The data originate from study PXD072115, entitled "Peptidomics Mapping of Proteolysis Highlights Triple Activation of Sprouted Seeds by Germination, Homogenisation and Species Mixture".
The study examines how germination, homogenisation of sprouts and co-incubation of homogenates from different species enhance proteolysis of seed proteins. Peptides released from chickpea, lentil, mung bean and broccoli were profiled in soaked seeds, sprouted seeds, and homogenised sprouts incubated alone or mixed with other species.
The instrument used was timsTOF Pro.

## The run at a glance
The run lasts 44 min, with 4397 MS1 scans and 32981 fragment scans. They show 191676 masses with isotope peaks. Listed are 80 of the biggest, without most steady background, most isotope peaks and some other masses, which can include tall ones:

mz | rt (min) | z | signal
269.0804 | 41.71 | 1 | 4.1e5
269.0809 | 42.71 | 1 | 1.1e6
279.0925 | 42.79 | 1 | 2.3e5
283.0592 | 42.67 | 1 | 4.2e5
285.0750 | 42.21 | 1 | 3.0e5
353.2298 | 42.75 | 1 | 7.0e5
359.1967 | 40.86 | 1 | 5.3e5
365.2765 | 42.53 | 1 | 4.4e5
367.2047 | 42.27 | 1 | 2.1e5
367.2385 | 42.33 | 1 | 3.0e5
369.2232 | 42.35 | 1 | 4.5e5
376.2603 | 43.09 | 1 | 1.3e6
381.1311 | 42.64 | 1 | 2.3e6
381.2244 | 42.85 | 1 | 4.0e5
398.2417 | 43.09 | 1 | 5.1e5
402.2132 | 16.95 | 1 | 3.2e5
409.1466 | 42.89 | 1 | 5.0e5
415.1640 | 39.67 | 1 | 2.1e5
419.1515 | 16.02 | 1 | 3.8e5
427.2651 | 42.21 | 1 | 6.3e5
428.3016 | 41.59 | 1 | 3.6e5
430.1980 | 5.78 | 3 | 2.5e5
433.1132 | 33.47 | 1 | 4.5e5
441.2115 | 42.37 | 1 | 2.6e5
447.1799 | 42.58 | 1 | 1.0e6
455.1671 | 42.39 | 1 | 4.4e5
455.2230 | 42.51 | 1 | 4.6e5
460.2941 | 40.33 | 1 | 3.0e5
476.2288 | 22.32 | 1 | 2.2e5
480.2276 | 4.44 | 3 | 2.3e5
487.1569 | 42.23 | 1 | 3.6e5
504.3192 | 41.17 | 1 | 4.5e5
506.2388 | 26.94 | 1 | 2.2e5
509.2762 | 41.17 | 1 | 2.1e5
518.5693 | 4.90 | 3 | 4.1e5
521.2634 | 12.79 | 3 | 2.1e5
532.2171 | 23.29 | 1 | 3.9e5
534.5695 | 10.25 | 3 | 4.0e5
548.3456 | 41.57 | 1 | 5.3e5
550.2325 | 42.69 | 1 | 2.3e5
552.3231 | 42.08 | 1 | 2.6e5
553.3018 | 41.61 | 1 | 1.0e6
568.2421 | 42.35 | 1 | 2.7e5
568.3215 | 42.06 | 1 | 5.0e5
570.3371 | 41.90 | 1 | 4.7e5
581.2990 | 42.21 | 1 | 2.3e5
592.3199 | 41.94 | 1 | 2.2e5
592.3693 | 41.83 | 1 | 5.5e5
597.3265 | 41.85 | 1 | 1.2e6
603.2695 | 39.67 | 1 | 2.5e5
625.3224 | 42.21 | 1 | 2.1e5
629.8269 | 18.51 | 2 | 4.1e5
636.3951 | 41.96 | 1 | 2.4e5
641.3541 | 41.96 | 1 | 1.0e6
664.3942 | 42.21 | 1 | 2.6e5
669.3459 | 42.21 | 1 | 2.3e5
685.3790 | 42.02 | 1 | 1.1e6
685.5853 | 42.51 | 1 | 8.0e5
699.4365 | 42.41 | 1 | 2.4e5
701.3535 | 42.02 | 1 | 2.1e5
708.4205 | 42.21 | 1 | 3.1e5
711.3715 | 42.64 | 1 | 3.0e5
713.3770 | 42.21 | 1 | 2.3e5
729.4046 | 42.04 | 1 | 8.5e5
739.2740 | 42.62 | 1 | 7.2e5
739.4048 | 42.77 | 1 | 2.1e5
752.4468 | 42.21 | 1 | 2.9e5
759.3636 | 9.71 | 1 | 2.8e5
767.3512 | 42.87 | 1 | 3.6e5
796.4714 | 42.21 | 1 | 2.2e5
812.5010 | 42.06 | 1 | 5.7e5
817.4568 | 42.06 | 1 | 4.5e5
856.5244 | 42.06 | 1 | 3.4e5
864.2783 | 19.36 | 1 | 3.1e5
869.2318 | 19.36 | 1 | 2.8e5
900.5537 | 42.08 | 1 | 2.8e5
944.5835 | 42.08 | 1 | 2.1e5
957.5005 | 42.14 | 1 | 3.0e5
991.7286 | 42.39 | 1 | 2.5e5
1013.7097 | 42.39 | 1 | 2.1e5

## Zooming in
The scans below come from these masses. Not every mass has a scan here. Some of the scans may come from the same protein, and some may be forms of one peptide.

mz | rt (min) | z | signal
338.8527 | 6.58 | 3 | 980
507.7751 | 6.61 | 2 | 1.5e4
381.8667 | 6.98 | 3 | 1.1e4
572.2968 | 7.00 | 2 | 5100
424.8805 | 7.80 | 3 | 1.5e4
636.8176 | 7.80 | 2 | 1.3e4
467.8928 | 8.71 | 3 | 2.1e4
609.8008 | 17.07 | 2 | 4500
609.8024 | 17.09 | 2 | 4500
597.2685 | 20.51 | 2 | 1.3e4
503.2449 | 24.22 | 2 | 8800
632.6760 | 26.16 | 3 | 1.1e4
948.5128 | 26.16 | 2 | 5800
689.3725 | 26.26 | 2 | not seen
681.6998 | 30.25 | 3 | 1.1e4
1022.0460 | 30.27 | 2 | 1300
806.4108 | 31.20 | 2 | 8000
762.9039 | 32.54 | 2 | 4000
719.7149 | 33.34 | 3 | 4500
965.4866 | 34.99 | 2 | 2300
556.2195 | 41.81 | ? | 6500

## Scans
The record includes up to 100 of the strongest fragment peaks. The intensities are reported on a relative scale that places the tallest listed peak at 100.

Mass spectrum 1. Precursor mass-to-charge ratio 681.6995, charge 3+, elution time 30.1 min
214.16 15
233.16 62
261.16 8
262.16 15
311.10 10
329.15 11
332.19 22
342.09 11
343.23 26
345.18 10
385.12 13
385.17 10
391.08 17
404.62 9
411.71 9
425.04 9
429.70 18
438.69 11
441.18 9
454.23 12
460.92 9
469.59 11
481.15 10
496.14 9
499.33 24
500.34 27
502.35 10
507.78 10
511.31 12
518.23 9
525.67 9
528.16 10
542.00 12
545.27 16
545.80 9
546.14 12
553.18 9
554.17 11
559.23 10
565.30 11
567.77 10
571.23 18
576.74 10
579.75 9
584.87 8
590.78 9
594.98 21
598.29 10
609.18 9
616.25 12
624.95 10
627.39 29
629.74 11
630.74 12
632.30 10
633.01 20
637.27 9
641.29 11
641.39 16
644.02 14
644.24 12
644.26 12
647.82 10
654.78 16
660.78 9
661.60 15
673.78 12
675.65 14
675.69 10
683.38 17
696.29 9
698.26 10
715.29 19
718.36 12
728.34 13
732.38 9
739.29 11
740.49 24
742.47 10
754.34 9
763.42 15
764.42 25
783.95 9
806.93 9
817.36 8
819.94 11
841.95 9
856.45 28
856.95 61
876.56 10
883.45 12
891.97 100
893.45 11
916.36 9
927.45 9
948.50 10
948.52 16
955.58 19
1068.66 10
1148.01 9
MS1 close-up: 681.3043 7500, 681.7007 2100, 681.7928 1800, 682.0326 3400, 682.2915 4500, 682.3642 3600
Possible peptides: {"FLAGEEDNVISQIQRPVK": 0.99}
Protein: Vicilin-like (LOC101515515, A0A1S2XQR4)
Assignments:
- 891.97: y16++
- 233.16: a2
- 627.39: y5
- 856.45: y15++
- 343.23: y3
- 740.49: y6
- 499.33: y4
- 332.19: b3
- 594.98: y16+++
- 955.58: y8
- 948.52: y17++
- 641.39: y11++
- 763.42: y13++
- 883.45: y16-NH3++
- 329.15: int. DNV
- 675.69: prec-H2O+++
- 1068.66: y9
- 261.16: b2

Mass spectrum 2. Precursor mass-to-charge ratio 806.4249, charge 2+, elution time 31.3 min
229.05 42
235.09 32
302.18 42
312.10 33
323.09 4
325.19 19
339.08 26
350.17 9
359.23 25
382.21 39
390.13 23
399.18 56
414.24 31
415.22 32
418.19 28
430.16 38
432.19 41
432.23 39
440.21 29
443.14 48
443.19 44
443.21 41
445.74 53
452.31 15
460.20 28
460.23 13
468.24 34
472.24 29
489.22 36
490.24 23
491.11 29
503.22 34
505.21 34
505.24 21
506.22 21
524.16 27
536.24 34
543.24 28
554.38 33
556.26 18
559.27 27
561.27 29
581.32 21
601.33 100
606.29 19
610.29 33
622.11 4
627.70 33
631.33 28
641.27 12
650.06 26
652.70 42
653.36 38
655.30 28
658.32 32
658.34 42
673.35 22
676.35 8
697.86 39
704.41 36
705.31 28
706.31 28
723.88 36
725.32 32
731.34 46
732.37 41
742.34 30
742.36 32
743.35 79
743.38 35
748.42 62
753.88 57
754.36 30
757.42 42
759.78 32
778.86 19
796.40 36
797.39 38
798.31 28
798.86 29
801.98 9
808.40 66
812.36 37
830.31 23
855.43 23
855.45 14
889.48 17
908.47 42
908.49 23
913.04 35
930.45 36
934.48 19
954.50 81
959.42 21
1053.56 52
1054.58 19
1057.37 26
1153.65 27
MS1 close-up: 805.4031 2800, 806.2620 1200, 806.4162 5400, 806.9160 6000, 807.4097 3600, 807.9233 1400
Possible peptides: {"LSSGDVVVIPASHPFS": 0.85}
Protein: Vicilin-like (LOC101515515, A0A1S2XQR4)
Assignments:
- 954.50: y9
- 1053.56: y10
- 658.34: b7
- 757.42: b8
- 742.36: y7
- 460.20: b5
- 559.27: b6
- 855.43: y8
- 556.26: y5-H2O
- 350.17: y3

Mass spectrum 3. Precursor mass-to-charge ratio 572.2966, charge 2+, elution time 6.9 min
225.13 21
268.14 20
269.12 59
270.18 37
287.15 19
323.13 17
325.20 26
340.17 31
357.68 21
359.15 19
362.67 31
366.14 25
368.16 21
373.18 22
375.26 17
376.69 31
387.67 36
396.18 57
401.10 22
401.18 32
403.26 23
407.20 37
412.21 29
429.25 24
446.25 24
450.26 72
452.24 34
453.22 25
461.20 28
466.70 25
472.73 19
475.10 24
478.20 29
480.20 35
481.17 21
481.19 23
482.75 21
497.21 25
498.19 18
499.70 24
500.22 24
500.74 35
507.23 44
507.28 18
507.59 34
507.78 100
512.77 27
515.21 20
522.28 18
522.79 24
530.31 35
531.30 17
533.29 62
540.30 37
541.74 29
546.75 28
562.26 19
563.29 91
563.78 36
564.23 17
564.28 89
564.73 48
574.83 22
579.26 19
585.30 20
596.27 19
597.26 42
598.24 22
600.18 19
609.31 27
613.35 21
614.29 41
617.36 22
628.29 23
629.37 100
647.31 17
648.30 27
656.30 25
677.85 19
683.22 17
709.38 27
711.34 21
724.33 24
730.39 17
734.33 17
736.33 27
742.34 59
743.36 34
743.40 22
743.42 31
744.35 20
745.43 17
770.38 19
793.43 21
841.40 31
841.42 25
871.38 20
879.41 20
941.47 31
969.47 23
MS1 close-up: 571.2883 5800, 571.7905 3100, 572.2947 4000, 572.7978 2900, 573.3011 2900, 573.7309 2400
Possible peptides: {"EDRNVQVQR": 0.99}
Protein: Vicilin-like (LOC101515515, A0A1S2XQR4)
Assignments:
- 629.37: y5
- 507.78: y8++
- 563.29: prec-H2O++
- 450.26: y7++
- 742.34: b6
- 597.26: b5-NH3
- 614.29: b5
- 563.78: prec-NH3++
- 530.31: y4
- 401.18: b3
- 941.47: a8
- 362.67: b6-H2O++
- 743.42: y6
- 412.21: b7-H2O++
- 497.21: b4-H2O
- 841.42: b7
- 724.33: b6-H2O
- 969.47: b8
- 373.18: a3
- 515.21: b4
- 596.27: b5-H2O
- 498.19: b4-NH3

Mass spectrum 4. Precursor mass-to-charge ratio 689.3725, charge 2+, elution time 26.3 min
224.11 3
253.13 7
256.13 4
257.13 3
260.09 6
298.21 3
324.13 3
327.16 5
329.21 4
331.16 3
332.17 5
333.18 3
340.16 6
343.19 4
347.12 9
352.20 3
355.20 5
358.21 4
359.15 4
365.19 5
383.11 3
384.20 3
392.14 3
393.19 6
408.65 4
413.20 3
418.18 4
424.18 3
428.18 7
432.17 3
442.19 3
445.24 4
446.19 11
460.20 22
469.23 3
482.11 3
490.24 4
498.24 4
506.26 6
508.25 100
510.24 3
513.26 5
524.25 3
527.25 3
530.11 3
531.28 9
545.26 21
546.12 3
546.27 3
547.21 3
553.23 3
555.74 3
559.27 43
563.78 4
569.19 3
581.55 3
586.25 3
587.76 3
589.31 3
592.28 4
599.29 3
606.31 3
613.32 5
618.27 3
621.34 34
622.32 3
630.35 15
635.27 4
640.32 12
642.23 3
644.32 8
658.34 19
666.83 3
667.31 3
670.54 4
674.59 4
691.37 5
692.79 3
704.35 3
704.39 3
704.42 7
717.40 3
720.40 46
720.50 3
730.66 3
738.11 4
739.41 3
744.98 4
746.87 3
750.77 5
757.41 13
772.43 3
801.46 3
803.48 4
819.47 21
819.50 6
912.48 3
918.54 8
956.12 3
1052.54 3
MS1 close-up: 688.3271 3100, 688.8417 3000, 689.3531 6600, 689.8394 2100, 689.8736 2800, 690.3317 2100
Against scan 2, the neutral mass is about 234.10 Da lighter. Recurring here: that scan's b5, b6, b7 and b8. Shifted by that mass: scan 2's y7 to 508.25 (y5 here), y9 to 720.40 (y7 here), y10 to 819.47 (y8 here).
Possible peptides: {"LSSGDVVVIPASHP": 0.99}
Protein: Vicilin-like (LOC101515515, A0A1S2XQR4)
Assignments:
- 508.25: y5
- 720.40: y7
- 559.27: b6
- 621.34: y6
- 460.20: b5
- 819.47: y8
- 658.34: b7
- 630.35: a7
- 757.41: b8
- 640.32: b7-H2O
- 347.12: int. SSGD
- 531.28: a6
- 918.54: y9
- 253.13: y2
- 260.09: int. SGD
- 340.16: y3
- 393.19: y4-H2O
- 327.16: b4-H2O
- 359.15: int. SGDV
- 490.24: y5-H2O
- 256.13: int. PAS
- 589.31: y12++
- 801.46: y8-H2O
- 442.19: b5-H2O

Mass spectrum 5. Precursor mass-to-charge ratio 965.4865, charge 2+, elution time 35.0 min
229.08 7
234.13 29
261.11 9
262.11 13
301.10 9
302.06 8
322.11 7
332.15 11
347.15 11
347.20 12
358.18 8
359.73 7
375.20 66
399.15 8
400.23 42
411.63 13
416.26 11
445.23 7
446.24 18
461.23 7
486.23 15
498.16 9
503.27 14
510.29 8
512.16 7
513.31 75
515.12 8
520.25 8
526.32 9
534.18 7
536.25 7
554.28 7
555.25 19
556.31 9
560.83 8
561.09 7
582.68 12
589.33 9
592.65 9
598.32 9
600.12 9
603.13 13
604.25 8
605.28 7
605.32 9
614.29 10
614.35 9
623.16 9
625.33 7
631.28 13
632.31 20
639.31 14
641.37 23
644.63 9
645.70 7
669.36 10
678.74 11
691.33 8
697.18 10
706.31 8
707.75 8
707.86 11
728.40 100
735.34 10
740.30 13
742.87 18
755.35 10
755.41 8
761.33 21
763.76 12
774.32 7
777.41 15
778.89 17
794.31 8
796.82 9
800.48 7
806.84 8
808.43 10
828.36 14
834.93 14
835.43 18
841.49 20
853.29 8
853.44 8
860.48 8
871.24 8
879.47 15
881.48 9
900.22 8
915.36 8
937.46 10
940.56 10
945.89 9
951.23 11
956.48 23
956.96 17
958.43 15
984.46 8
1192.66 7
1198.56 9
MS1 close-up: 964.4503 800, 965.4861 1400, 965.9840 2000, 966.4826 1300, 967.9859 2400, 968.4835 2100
Possible peptides: {"NFLAGEEDNVISQIQRP": 0.99}
Protein: Vicilin-like (LOC101515515, A0A1S2XQR4)
Assignments:
- 728.40: y6
- 513.31: y4
- 375.20: b3
- 400.23: y3
- 234.13: a2
- 641.37: y5
- 956.48: prec-H2O++
- 761.33: b7
- 632.31: b6
- 841.49: y7
- 742.87: y13++
- 446.24: b4
- 835.43: y15++ isotope
- 956.96: prec-NH3++
- 486.23: b5-NH3
- 503.27: b5
- 834.93: y15++
- 262.11: b2
- 347.20: a3
- 614.29: b6-H2O
- 940.56: y8
- 358.18: b3-NH3

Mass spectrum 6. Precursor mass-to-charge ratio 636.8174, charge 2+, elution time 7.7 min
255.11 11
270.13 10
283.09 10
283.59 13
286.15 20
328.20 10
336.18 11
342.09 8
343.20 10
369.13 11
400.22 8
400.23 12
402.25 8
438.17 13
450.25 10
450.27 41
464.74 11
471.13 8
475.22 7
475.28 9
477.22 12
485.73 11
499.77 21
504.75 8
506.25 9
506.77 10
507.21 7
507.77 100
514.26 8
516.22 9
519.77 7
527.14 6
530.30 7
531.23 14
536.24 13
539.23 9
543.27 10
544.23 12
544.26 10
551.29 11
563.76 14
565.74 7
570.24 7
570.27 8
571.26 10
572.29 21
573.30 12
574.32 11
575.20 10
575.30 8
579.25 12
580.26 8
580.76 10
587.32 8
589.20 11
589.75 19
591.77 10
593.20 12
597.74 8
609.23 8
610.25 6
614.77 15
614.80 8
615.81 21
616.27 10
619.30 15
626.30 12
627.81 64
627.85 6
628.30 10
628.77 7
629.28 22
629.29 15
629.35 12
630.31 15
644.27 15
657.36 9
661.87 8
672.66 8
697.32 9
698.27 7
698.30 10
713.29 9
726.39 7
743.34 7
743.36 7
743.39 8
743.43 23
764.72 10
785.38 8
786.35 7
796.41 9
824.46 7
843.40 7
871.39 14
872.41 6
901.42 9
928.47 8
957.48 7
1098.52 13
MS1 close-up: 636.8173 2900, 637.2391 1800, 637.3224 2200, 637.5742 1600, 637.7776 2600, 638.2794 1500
Compared with scan 3, the neutral mass is about 129.04 Da heavier. The peaks in common include that scan's y4, y6, y7++ and y8++. Shifted by that mass: scan 3's b4 to 644.27 (b5 here), b5 to 743.34 (b6 here), b6 to 871.39 (b7 here), b8 to 1098.52 (b9 here).
Possible peptides: {"EEDRNVQVQR": 0.99}
Protein: Vicilin-like (LOC101515515, A0A1S2XQR4)
Assignments:
- 507.77: y8++
- 627.81: prec-H2O++
- 450.27: y7++
- 743.43: y6
- 572.29: y9++
- 286.15: y2-NH3
- 644.27: b5
- 871.39: b7
- 1098.52: b9
- 477.22: b8-NH3++
- 485.73: b8++
- 616.27: a5
- 628.30: prec-NH3++
- 402.25: y3
- 743.34: b6
- 843.40: a7
- 530.30: y4
- 726.39: y6-NH3

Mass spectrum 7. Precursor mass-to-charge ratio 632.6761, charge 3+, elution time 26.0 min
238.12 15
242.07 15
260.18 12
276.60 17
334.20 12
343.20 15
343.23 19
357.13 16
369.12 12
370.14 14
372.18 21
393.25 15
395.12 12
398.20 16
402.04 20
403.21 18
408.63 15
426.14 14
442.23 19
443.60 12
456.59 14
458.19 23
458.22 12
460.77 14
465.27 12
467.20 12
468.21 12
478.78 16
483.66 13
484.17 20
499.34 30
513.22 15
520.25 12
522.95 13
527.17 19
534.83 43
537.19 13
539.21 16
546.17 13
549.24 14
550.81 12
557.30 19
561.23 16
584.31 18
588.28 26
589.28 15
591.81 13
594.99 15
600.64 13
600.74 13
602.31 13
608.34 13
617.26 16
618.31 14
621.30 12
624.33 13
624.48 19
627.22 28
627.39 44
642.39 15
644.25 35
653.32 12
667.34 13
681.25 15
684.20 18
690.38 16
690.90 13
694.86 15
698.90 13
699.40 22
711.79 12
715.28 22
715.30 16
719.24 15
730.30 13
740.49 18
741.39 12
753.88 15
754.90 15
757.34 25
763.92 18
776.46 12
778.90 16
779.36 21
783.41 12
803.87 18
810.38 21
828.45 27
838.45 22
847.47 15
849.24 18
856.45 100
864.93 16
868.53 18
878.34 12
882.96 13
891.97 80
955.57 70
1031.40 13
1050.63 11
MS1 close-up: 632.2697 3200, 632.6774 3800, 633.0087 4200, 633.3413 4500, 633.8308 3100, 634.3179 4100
Relative to scan 1, this peptide measures about 147.07 Da lighter. Shared peaks include that scan's y3, y4, y5, y6, y8, y15++, y16++ and y16+++.
Possible peptides: {"LAGEEDNVISQIQRPVK": 0.99}
Protein: Vicilin-like (LOC101515515, A0A1S2XQR4)
Assignments:
- 856.45: y15++
- 891.97: y16++
- 955.57: y8
- 627.39: y5
- 534.83: y9++
- 499.34: y4
- 458.19: int. EDNV
- 699.40: y12++ isotope
- 442.23: int. DNVI
- 343.23: y3
- 740.49: y6
- 868.53: y7
- 690.38: y12-NH3++
- 594.99: y16+++
- 754.90: y13-NH3++
- 698.90: y12++
- 882.96: y16-H2O++
- 1050.63: y9-H2O

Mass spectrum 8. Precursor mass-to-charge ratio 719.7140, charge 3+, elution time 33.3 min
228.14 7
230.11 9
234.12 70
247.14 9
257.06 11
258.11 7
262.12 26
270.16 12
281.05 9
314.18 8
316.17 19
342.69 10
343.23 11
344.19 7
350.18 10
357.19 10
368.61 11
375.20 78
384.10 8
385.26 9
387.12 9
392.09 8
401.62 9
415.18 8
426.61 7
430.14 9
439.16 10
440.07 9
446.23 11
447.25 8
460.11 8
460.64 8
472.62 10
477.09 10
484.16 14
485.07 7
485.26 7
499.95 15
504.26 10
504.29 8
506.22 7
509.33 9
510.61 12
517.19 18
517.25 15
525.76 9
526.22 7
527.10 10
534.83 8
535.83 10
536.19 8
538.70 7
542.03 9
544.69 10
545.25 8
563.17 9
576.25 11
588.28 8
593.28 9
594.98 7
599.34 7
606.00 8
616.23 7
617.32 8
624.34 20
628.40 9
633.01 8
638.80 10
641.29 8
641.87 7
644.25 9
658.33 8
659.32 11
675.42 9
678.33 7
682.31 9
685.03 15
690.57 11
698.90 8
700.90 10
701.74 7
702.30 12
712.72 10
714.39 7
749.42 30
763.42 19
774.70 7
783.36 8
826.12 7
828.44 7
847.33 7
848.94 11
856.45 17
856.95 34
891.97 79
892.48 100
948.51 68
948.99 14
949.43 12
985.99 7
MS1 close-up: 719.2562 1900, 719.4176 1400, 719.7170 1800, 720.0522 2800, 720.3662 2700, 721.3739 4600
Compared with scan 1, this peptide measures about 114.04 Da heavier. Shared peaks include scan 1's y3, y13++, y15++, y16++, y16+++ and y17++. Moved by the same mass: scan 1's b2 to 375.20 (b3 here), b3 to 446.23 (b4 here).
Possible peptides: {"NFLAGEEDNVISQIQRPVK": 0.90}
Protein: Vicilin-like (LOC101515515, A0A1S2XQR4)
Assignments:
- 892.48: y16++ isotope
- 891.97: y16++
- 375.20: b3
- 234.12: a2
- 948.51: y17++
- 856.95: y15++ isotope
- 262.12: b2
- 763.42: y13++
- 856.45: y15++
- 343.23: y3
- 446.23: b4
- 357.19: b3-H2O
- 698.90: y12++
- 534.83: y9++
- 258.11: int. AGE
- 594.98: y16+++

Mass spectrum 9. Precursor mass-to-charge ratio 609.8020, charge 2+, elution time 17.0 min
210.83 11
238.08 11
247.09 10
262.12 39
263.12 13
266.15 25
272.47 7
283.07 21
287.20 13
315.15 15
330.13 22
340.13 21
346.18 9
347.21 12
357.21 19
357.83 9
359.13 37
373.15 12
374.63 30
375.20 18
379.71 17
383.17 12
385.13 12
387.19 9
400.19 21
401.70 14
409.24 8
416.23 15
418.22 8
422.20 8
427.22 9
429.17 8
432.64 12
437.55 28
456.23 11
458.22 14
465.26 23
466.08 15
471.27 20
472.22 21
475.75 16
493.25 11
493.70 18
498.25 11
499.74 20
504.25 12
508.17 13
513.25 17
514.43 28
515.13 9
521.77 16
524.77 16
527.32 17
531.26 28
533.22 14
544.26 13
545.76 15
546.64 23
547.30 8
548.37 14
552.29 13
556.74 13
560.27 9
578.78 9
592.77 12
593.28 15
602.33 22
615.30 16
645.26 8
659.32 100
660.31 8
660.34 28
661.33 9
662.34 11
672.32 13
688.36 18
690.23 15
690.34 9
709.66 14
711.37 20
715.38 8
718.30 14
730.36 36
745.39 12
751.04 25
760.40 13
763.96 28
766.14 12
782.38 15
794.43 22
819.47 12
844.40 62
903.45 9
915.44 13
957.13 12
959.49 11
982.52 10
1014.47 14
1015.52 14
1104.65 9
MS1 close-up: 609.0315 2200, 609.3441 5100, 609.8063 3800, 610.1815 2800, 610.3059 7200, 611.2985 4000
Possible peptides: {"GFGINAQNNQR": 0.99}
Protein: Vicilin-like (LOC101515515, A0A1S2XQR4)
Assignments:
- 659.32: y5
- 844.40: y7
- 262.12: b3
- 730.36: y6
- 531.26: y4
- 472.22: b5-NH3
- 400.19: y3-NH3
- 375.20: b4
- 347.21: a4
- 560.27: b6

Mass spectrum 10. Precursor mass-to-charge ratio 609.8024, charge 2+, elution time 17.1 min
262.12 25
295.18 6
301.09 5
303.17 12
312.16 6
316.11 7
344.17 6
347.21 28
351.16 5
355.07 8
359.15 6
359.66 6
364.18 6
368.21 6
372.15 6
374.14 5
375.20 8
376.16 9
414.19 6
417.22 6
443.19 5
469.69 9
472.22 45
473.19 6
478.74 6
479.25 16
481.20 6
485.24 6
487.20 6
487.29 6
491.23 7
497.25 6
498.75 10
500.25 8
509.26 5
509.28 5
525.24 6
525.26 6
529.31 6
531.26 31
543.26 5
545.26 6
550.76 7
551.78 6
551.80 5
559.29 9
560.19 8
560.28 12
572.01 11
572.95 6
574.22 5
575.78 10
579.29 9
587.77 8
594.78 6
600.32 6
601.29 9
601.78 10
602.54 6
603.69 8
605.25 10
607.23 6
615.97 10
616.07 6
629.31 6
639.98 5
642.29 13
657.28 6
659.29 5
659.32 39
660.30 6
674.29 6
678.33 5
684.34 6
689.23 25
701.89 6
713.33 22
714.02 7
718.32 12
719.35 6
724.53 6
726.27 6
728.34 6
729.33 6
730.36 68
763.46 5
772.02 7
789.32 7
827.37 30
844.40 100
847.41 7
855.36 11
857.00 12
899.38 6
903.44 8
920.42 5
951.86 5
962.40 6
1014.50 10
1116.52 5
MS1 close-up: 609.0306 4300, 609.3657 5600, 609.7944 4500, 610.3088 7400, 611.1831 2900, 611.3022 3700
The same precursor as scan 9 and at about the same time. Shared peaks include scan 9's b3, b4, b6, y4, y5, y6 and y7.
Possible peptides: {"GFGINAQNNQR": 0.99}
Protein: Vicilin-like (LOC101515515, A0A1S2XQR4)
Assignments:
- 844.40: y7
- 730.36: y6
- 472.22: b5-NH3
- 659.32: y5
- 531.26: y4
- 827.37: y7-NH3
- 347.21: a4
- 262.12: b3
- 713.33: y6-NH3
- 479.25: y8++
- 642.29: y5-NH3
- 303.17: y2
- 560.28: b6
- 1014.50: y9
- 601.29: prec-NH3++
- 375.20: b4
- 414.19: y7-NH3++
- 417.22: y3
- 543.26: b6-NH3

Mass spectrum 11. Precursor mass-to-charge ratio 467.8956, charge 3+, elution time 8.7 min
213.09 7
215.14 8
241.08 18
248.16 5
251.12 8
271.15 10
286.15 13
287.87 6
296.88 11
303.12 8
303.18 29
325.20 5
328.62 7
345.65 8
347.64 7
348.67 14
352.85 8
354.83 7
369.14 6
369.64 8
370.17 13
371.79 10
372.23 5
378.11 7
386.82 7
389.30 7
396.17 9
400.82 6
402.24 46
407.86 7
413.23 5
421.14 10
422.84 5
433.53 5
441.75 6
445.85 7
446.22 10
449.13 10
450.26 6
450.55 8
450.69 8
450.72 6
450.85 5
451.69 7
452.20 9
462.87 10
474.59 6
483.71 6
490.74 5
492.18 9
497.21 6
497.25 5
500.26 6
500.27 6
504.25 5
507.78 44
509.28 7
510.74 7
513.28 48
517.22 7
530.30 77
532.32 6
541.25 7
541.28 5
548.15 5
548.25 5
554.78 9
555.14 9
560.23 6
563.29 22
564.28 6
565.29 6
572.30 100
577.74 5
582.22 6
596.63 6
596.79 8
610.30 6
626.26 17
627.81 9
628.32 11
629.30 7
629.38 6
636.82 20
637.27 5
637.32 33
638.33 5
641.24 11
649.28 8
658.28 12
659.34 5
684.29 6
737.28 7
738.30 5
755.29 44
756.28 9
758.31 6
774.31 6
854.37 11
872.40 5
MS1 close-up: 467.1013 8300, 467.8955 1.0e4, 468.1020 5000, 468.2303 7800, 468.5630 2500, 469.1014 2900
Compared with scan 6, this peptide measures about 129.04 Da heavier. The peaks in common include that scan's y3, y4, y7++, y8++ and y9++.
Possible peptides: {"EEEDRNVQVQR": 0.99}
Protein: Vicilin-like (LOC101515515, A0A1S2XQR4)
Assignments:
- 572.30: y9++
- 530.30: y4
- 513.28: y4-NH3
- 402.24: y3
- 507.78: y8++
- 755.29: b6-H2O
- 303.18: y2
- 563.29: y9-H2O++
- 636.82: y10++
- 241.08: b2-H2O
- 286.15: y2-NH3
- 628.32: y10-H2O++ isotope
- 854.37: b7-H2O
- 271.15: int. RN
- 627.81: y10-H2O++
- 756.28: b6-NH3
- 541.25: b9-H2O++
- 629.38: y5
- 441.75: y7-NH3++
- 450.26: y7++

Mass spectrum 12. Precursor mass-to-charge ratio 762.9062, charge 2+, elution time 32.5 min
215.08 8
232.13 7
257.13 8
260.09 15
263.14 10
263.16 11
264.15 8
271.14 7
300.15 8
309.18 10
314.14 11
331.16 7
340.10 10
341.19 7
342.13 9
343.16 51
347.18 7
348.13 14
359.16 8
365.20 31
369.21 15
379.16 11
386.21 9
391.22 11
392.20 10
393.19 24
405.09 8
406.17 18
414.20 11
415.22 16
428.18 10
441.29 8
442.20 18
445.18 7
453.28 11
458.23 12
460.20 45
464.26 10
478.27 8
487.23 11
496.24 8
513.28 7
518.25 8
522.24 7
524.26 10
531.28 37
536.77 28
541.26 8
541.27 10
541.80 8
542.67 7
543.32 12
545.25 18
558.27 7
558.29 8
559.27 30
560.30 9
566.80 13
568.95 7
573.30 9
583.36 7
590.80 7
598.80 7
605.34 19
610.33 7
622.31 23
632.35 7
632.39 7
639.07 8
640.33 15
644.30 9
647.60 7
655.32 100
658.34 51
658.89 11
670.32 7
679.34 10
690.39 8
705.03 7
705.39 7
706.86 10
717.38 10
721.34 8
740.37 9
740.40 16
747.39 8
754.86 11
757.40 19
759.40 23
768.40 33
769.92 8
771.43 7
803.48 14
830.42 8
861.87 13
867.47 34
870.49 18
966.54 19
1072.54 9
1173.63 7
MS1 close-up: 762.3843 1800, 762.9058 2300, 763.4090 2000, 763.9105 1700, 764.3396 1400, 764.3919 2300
Compared with scan 2, the neutral mass is about 87.04 Da lighter. Recurring here: that scan's b5, b6, b7 and b8. Moved by the same mass: scan 2's y7 to 655.32 (y6 here), y8 to 768.40 (y7 here), y9 to 867.47 (y8 here), y10 to 966.54 (y9 here).
Possible peptides: {"LSSGDVVVIPASHPF": 0.99}
Protein: Vicilin-like (LOC101515515, A0A1S2XQR4)
Assignments:
- 655.32: y6
- 658.34: b7
- 460.20: b5
- 531.28: a6
- 867.47: y8
- 768.40: y7
- 559.27: b6
- 757.40: b8
- 966.54: y9
- 442.20: b5-H2O
- 870.49: b9
- 260.09: int. SGD
- 640.33: b7-H2O
- 369.21: int. IPAS
- 487.23: y4
- 263.14: y2
- 541.26: b6-H2O
- 558.27: y5
- 610.33: y12-H2O++

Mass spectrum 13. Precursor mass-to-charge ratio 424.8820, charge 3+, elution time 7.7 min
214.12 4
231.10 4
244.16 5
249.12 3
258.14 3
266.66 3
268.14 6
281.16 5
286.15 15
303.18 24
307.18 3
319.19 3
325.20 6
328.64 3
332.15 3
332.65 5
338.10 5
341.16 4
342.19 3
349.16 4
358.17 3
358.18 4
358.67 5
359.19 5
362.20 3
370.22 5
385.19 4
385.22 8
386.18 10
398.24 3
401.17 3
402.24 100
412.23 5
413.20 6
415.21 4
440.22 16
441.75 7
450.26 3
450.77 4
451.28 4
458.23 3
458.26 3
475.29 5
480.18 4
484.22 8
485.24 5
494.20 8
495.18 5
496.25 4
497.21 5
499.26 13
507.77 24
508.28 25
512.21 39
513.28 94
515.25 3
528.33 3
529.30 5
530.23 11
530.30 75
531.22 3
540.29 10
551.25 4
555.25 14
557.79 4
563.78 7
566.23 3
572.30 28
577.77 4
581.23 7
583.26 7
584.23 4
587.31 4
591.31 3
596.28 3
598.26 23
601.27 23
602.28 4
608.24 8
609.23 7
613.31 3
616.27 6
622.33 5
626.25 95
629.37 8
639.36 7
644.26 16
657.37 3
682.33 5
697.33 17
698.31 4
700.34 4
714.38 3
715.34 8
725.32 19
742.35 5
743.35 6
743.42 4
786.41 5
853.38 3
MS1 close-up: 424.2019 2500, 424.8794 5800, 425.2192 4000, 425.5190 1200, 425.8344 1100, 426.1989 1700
The same neutral mass as scan 6, at another charge and at about the same time. The peaks in common include scan 6's b5, y3, y4, y6, y7++, y8++ and y9++.
Possible peptides: {"EEDRNVQVQR": 0.99}
Protein: Vicilin-like (LOC101515515, A0A1S2XQR4)
Assignments:
- 402.24: y3
- 626.25: b5-H2O
- 513.28: y4-NH3
- 530.30: y4
- 512.21: b4-H2O
- 572.30: y9++
- 508.28: y8++ isotope
- 303.18: y2
- 507.77: y8++
- 725.32: b6-H2O
- 644.26: b5
- 286.15: y2-NH3
- 499.26: y8-NH3++
- 386.18: int. DRN
- 629.37: y5
- 385.22: y3-NH3
- 563.78: y9-NH3++
- 441.75: y7-NH3++
- 616.27: a5
- 370.22: int. RNV
- 485.24: int. DRNV
- 214.12: int. NV
- 231.10: a2
- 743.42: y6
- 450.26: y7++
- 401.17: int. EDR
- 853.38: b7-H2O

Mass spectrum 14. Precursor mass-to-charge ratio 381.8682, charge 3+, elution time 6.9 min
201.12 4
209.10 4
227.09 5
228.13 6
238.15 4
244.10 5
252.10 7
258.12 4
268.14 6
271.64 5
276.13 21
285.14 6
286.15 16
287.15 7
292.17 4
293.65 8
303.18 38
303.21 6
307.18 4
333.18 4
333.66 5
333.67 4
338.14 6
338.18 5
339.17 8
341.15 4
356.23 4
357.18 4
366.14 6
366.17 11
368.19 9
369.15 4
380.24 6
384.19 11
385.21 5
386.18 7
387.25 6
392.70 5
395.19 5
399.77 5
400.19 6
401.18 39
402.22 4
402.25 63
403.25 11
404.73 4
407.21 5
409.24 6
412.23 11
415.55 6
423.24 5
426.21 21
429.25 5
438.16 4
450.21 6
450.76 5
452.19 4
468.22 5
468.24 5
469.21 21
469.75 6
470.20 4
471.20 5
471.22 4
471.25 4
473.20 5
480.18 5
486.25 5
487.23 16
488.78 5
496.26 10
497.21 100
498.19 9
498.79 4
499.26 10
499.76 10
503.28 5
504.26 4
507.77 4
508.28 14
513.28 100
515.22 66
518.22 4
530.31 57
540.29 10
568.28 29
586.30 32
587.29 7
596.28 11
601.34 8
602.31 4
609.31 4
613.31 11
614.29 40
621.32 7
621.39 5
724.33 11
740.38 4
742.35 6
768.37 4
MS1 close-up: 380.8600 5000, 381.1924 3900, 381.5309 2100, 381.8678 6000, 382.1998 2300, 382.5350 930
Same neutral mass as scan 3, at another charge and at about the same time. Recurring here: scan 3's b3, b4, b5, b6, y4 and y8++.
Possible peptides: {"EDRNVQVQR": 0.99}
Protein: Vicilin-like (LOC101515515, A0A1S2XQR4)
Assignments:
- 497.21: b4-H2O
- 513.28: y4-NH3
- 515.22: b4
- 402.25: y3
- 530.31: y4
- 614.29: b5
- 401.18: b3
- 303.18: y2
- 586.30: a5
- 487.23: a4
- 286.15: y2-NH3
- 724.33: b6-H2O
- 596.28: b5-H2O
- 499.76: y8-NH3++ isotope
- 499.26: y8-NH3++
- 498.19: b4-NH3
- 386.18: int. DRN
- 742.35: b6
- 385.21: y3-NH3
- 507.77: y8++

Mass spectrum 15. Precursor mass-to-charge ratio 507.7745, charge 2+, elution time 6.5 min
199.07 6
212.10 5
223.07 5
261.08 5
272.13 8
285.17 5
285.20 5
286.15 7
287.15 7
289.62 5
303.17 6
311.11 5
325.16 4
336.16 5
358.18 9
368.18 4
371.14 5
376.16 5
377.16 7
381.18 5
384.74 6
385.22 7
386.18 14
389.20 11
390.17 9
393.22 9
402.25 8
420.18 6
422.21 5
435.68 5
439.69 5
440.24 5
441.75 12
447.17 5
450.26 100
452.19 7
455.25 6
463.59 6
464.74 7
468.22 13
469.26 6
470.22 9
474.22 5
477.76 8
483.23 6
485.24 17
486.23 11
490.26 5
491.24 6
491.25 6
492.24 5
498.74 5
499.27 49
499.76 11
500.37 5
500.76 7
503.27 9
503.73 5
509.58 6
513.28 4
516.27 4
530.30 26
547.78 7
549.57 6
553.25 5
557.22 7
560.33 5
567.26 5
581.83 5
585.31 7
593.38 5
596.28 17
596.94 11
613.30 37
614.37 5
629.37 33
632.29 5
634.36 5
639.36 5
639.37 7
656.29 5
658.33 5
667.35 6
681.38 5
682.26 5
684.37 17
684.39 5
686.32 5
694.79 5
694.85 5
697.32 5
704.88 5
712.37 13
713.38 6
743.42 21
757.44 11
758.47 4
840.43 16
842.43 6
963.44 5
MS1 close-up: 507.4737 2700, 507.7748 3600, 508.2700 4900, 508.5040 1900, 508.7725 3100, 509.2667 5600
Compared with scan 3, the neutral mass is about 129.04 Da lighter. The peaks in common include scan 3's y4, y5, y6 and y7++. Shifted by that mass: that scan's b3 to 272.13 (b2 here), b4 to 386.18 (b3 here), b5 to 485.24 (b4 here), b6 to 613.30 (b5 here), b7 to 712.37 (b6 here).
Possible peptides: {"DRNVQVQR": 0.99}
Protein: Vicilin-like (LOC101515515, A0A1S2XQR4)
Assignments:
- 450.26: y7++
- 499.27: prec-NH3++
- 613.30: b5
- 629.37: y5
- 530.30: y4
- 743.42: y6
- 596.28: b5-NH3
- 485.24: b4
- 684.37: a6
- 840.43: b7
- 386.18: b3
- 712.37: b6
- 468.22: b4-NH3
- 441.75: y7-NH3++
- 358.18: a3
- 272.13: b2
- 402.25: y3
- 385.22: y3-NH3
- 585.31: a5
- 286.15: y2-NH3
- 303.17: y2
- 513.28: y4-NH3

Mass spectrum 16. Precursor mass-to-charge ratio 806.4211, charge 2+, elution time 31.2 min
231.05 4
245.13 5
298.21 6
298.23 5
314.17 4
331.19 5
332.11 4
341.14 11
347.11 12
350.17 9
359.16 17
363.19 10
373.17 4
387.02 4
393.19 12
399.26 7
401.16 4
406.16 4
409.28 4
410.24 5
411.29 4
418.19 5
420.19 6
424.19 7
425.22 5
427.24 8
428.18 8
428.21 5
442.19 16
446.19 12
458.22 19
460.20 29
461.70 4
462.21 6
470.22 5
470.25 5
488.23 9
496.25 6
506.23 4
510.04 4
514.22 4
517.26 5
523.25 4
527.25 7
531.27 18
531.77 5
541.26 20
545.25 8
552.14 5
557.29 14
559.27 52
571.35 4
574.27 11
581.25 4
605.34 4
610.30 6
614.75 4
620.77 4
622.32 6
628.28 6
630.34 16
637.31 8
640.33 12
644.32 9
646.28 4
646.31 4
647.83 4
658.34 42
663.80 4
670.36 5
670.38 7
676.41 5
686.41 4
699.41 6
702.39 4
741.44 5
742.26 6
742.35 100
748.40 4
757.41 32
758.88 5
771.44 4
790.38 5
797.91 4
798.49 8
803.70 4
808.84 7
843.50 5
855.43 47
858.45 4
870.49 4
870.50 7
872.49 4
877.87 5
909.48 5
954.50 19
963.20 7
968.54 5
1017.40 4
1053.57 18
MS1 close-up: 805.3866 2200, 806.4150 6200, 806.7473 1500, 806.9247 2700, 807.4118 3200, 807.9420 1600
The same precursor as scan 2 and at about the same time. The peaks in common include that scan's b6, b7, b8, y3, y7, y8, y9 and y10.
Possible peptides: {"LSSGDVVVIPASHPFS": 0.90}
Protein: Vicilin-like (LOC101515515, A0A1S2XQR4)
Assignments:
- 742.35: y7
- 559.27: b6
- 855.43: y8
- 658.34: b7
- 757.41: b8
- 460.20: b5
- 541.26: b6-H2O
- 954.50: y9
- 531.27: a6
- 1053.57: y10
- 359.16: int. SGDV
- 442.19: b5-H2O
- 630.34: a7
- 393.19: int. PASH
- 640.33: b7-H2O
- 574.27: y5
- 350.17: y3
- 637.31: int. PASHPF
- 428.21: y8++
- 245.13: int. PF
- 411.29: int. VVVI
- 870.49: b9
- 797.91: prec-NH3++

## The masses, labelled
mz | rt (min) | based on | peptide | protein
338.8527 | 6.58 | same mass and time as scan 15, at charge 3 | DRNVQVQR | Vicilin-like (A0A1S2XQR4)
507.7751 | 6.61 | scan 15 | DRNVQVQR | Vicilin-like (A0A1S2XQR4)
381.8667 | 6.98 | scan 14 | EDRNVQVQR | Vicilin-like (A0A1S2XQR4)
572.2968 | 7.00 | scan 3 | EDRNVQVQR | Vicilin-like (A0A1S2XQR4)
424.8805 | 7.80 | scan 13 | EEDRNVQVQR | Vicilin-like (A0A1S2XQR4)
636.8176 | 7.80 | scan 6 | EEDRNVQVQR | Vicilin-like (A0A1S2XQR4)
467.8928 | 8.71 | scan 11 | EEEDRNVQVQR | Vicilin-like (A0A1S2XQR4)
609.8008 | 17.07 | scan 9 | GFGINAQNNQR | Vicilin-like (A0A1S2XQR4)
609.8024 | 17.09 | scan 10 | GFGINAQNNQR | Vicilin-like (A0A1S2XQR4)
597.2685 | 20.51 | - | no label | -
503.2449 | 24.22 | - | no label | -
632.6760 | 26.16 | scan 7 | LAGEEDNVISQIQRPVK | Vicilin-like (A0A1S2XQR4)
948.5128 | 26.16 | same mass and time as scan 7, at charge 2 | LAGEEDNVISQIQRPVK | Vicilin-like (A0A1S2XQR4)
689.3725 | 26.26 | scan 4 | LSSGDVVVIPASHP | Vicilin-like (A0A1S2XQR4)
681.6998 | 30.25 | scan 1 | FLAGEEDNVISQIQRPVK | Vicilin-like (A0A1S2XQR4)
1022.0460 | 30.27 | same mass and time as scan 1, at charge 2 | FLAGEEDNVISQIQRPVK | Vicilin-like (A0A1S2XQR4)
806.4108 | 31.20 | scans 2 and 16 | LSSGDVVVIPASHPFS | Vicilin-like (A0A1S2XQR4)
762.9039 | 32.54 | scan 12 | LSSGDVVVIPASHPF | Vicilin-like (A0A1S2XQR4)
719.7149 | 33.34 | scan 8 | NFLAGEEDNVISQIQRPVK | Vicilin-like (A0A1S2XQR4)
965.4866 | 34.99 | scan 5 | NFLAGEEDNVISQIQRP | Vicilin-like (A0A1S2XQR4)
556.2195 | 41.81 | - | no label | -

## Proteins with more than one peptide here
- Scans 1, 2, 3, 4, 5, 6, 7, 8, 9, 10, 11, 12, 13, 14, 15 and 16: 12 peptides of Vicilin-like (LOC101515515, A0A1S2XQR4). These scans cover residues 336-346, 351-366 and 377-406 of its 455 residues.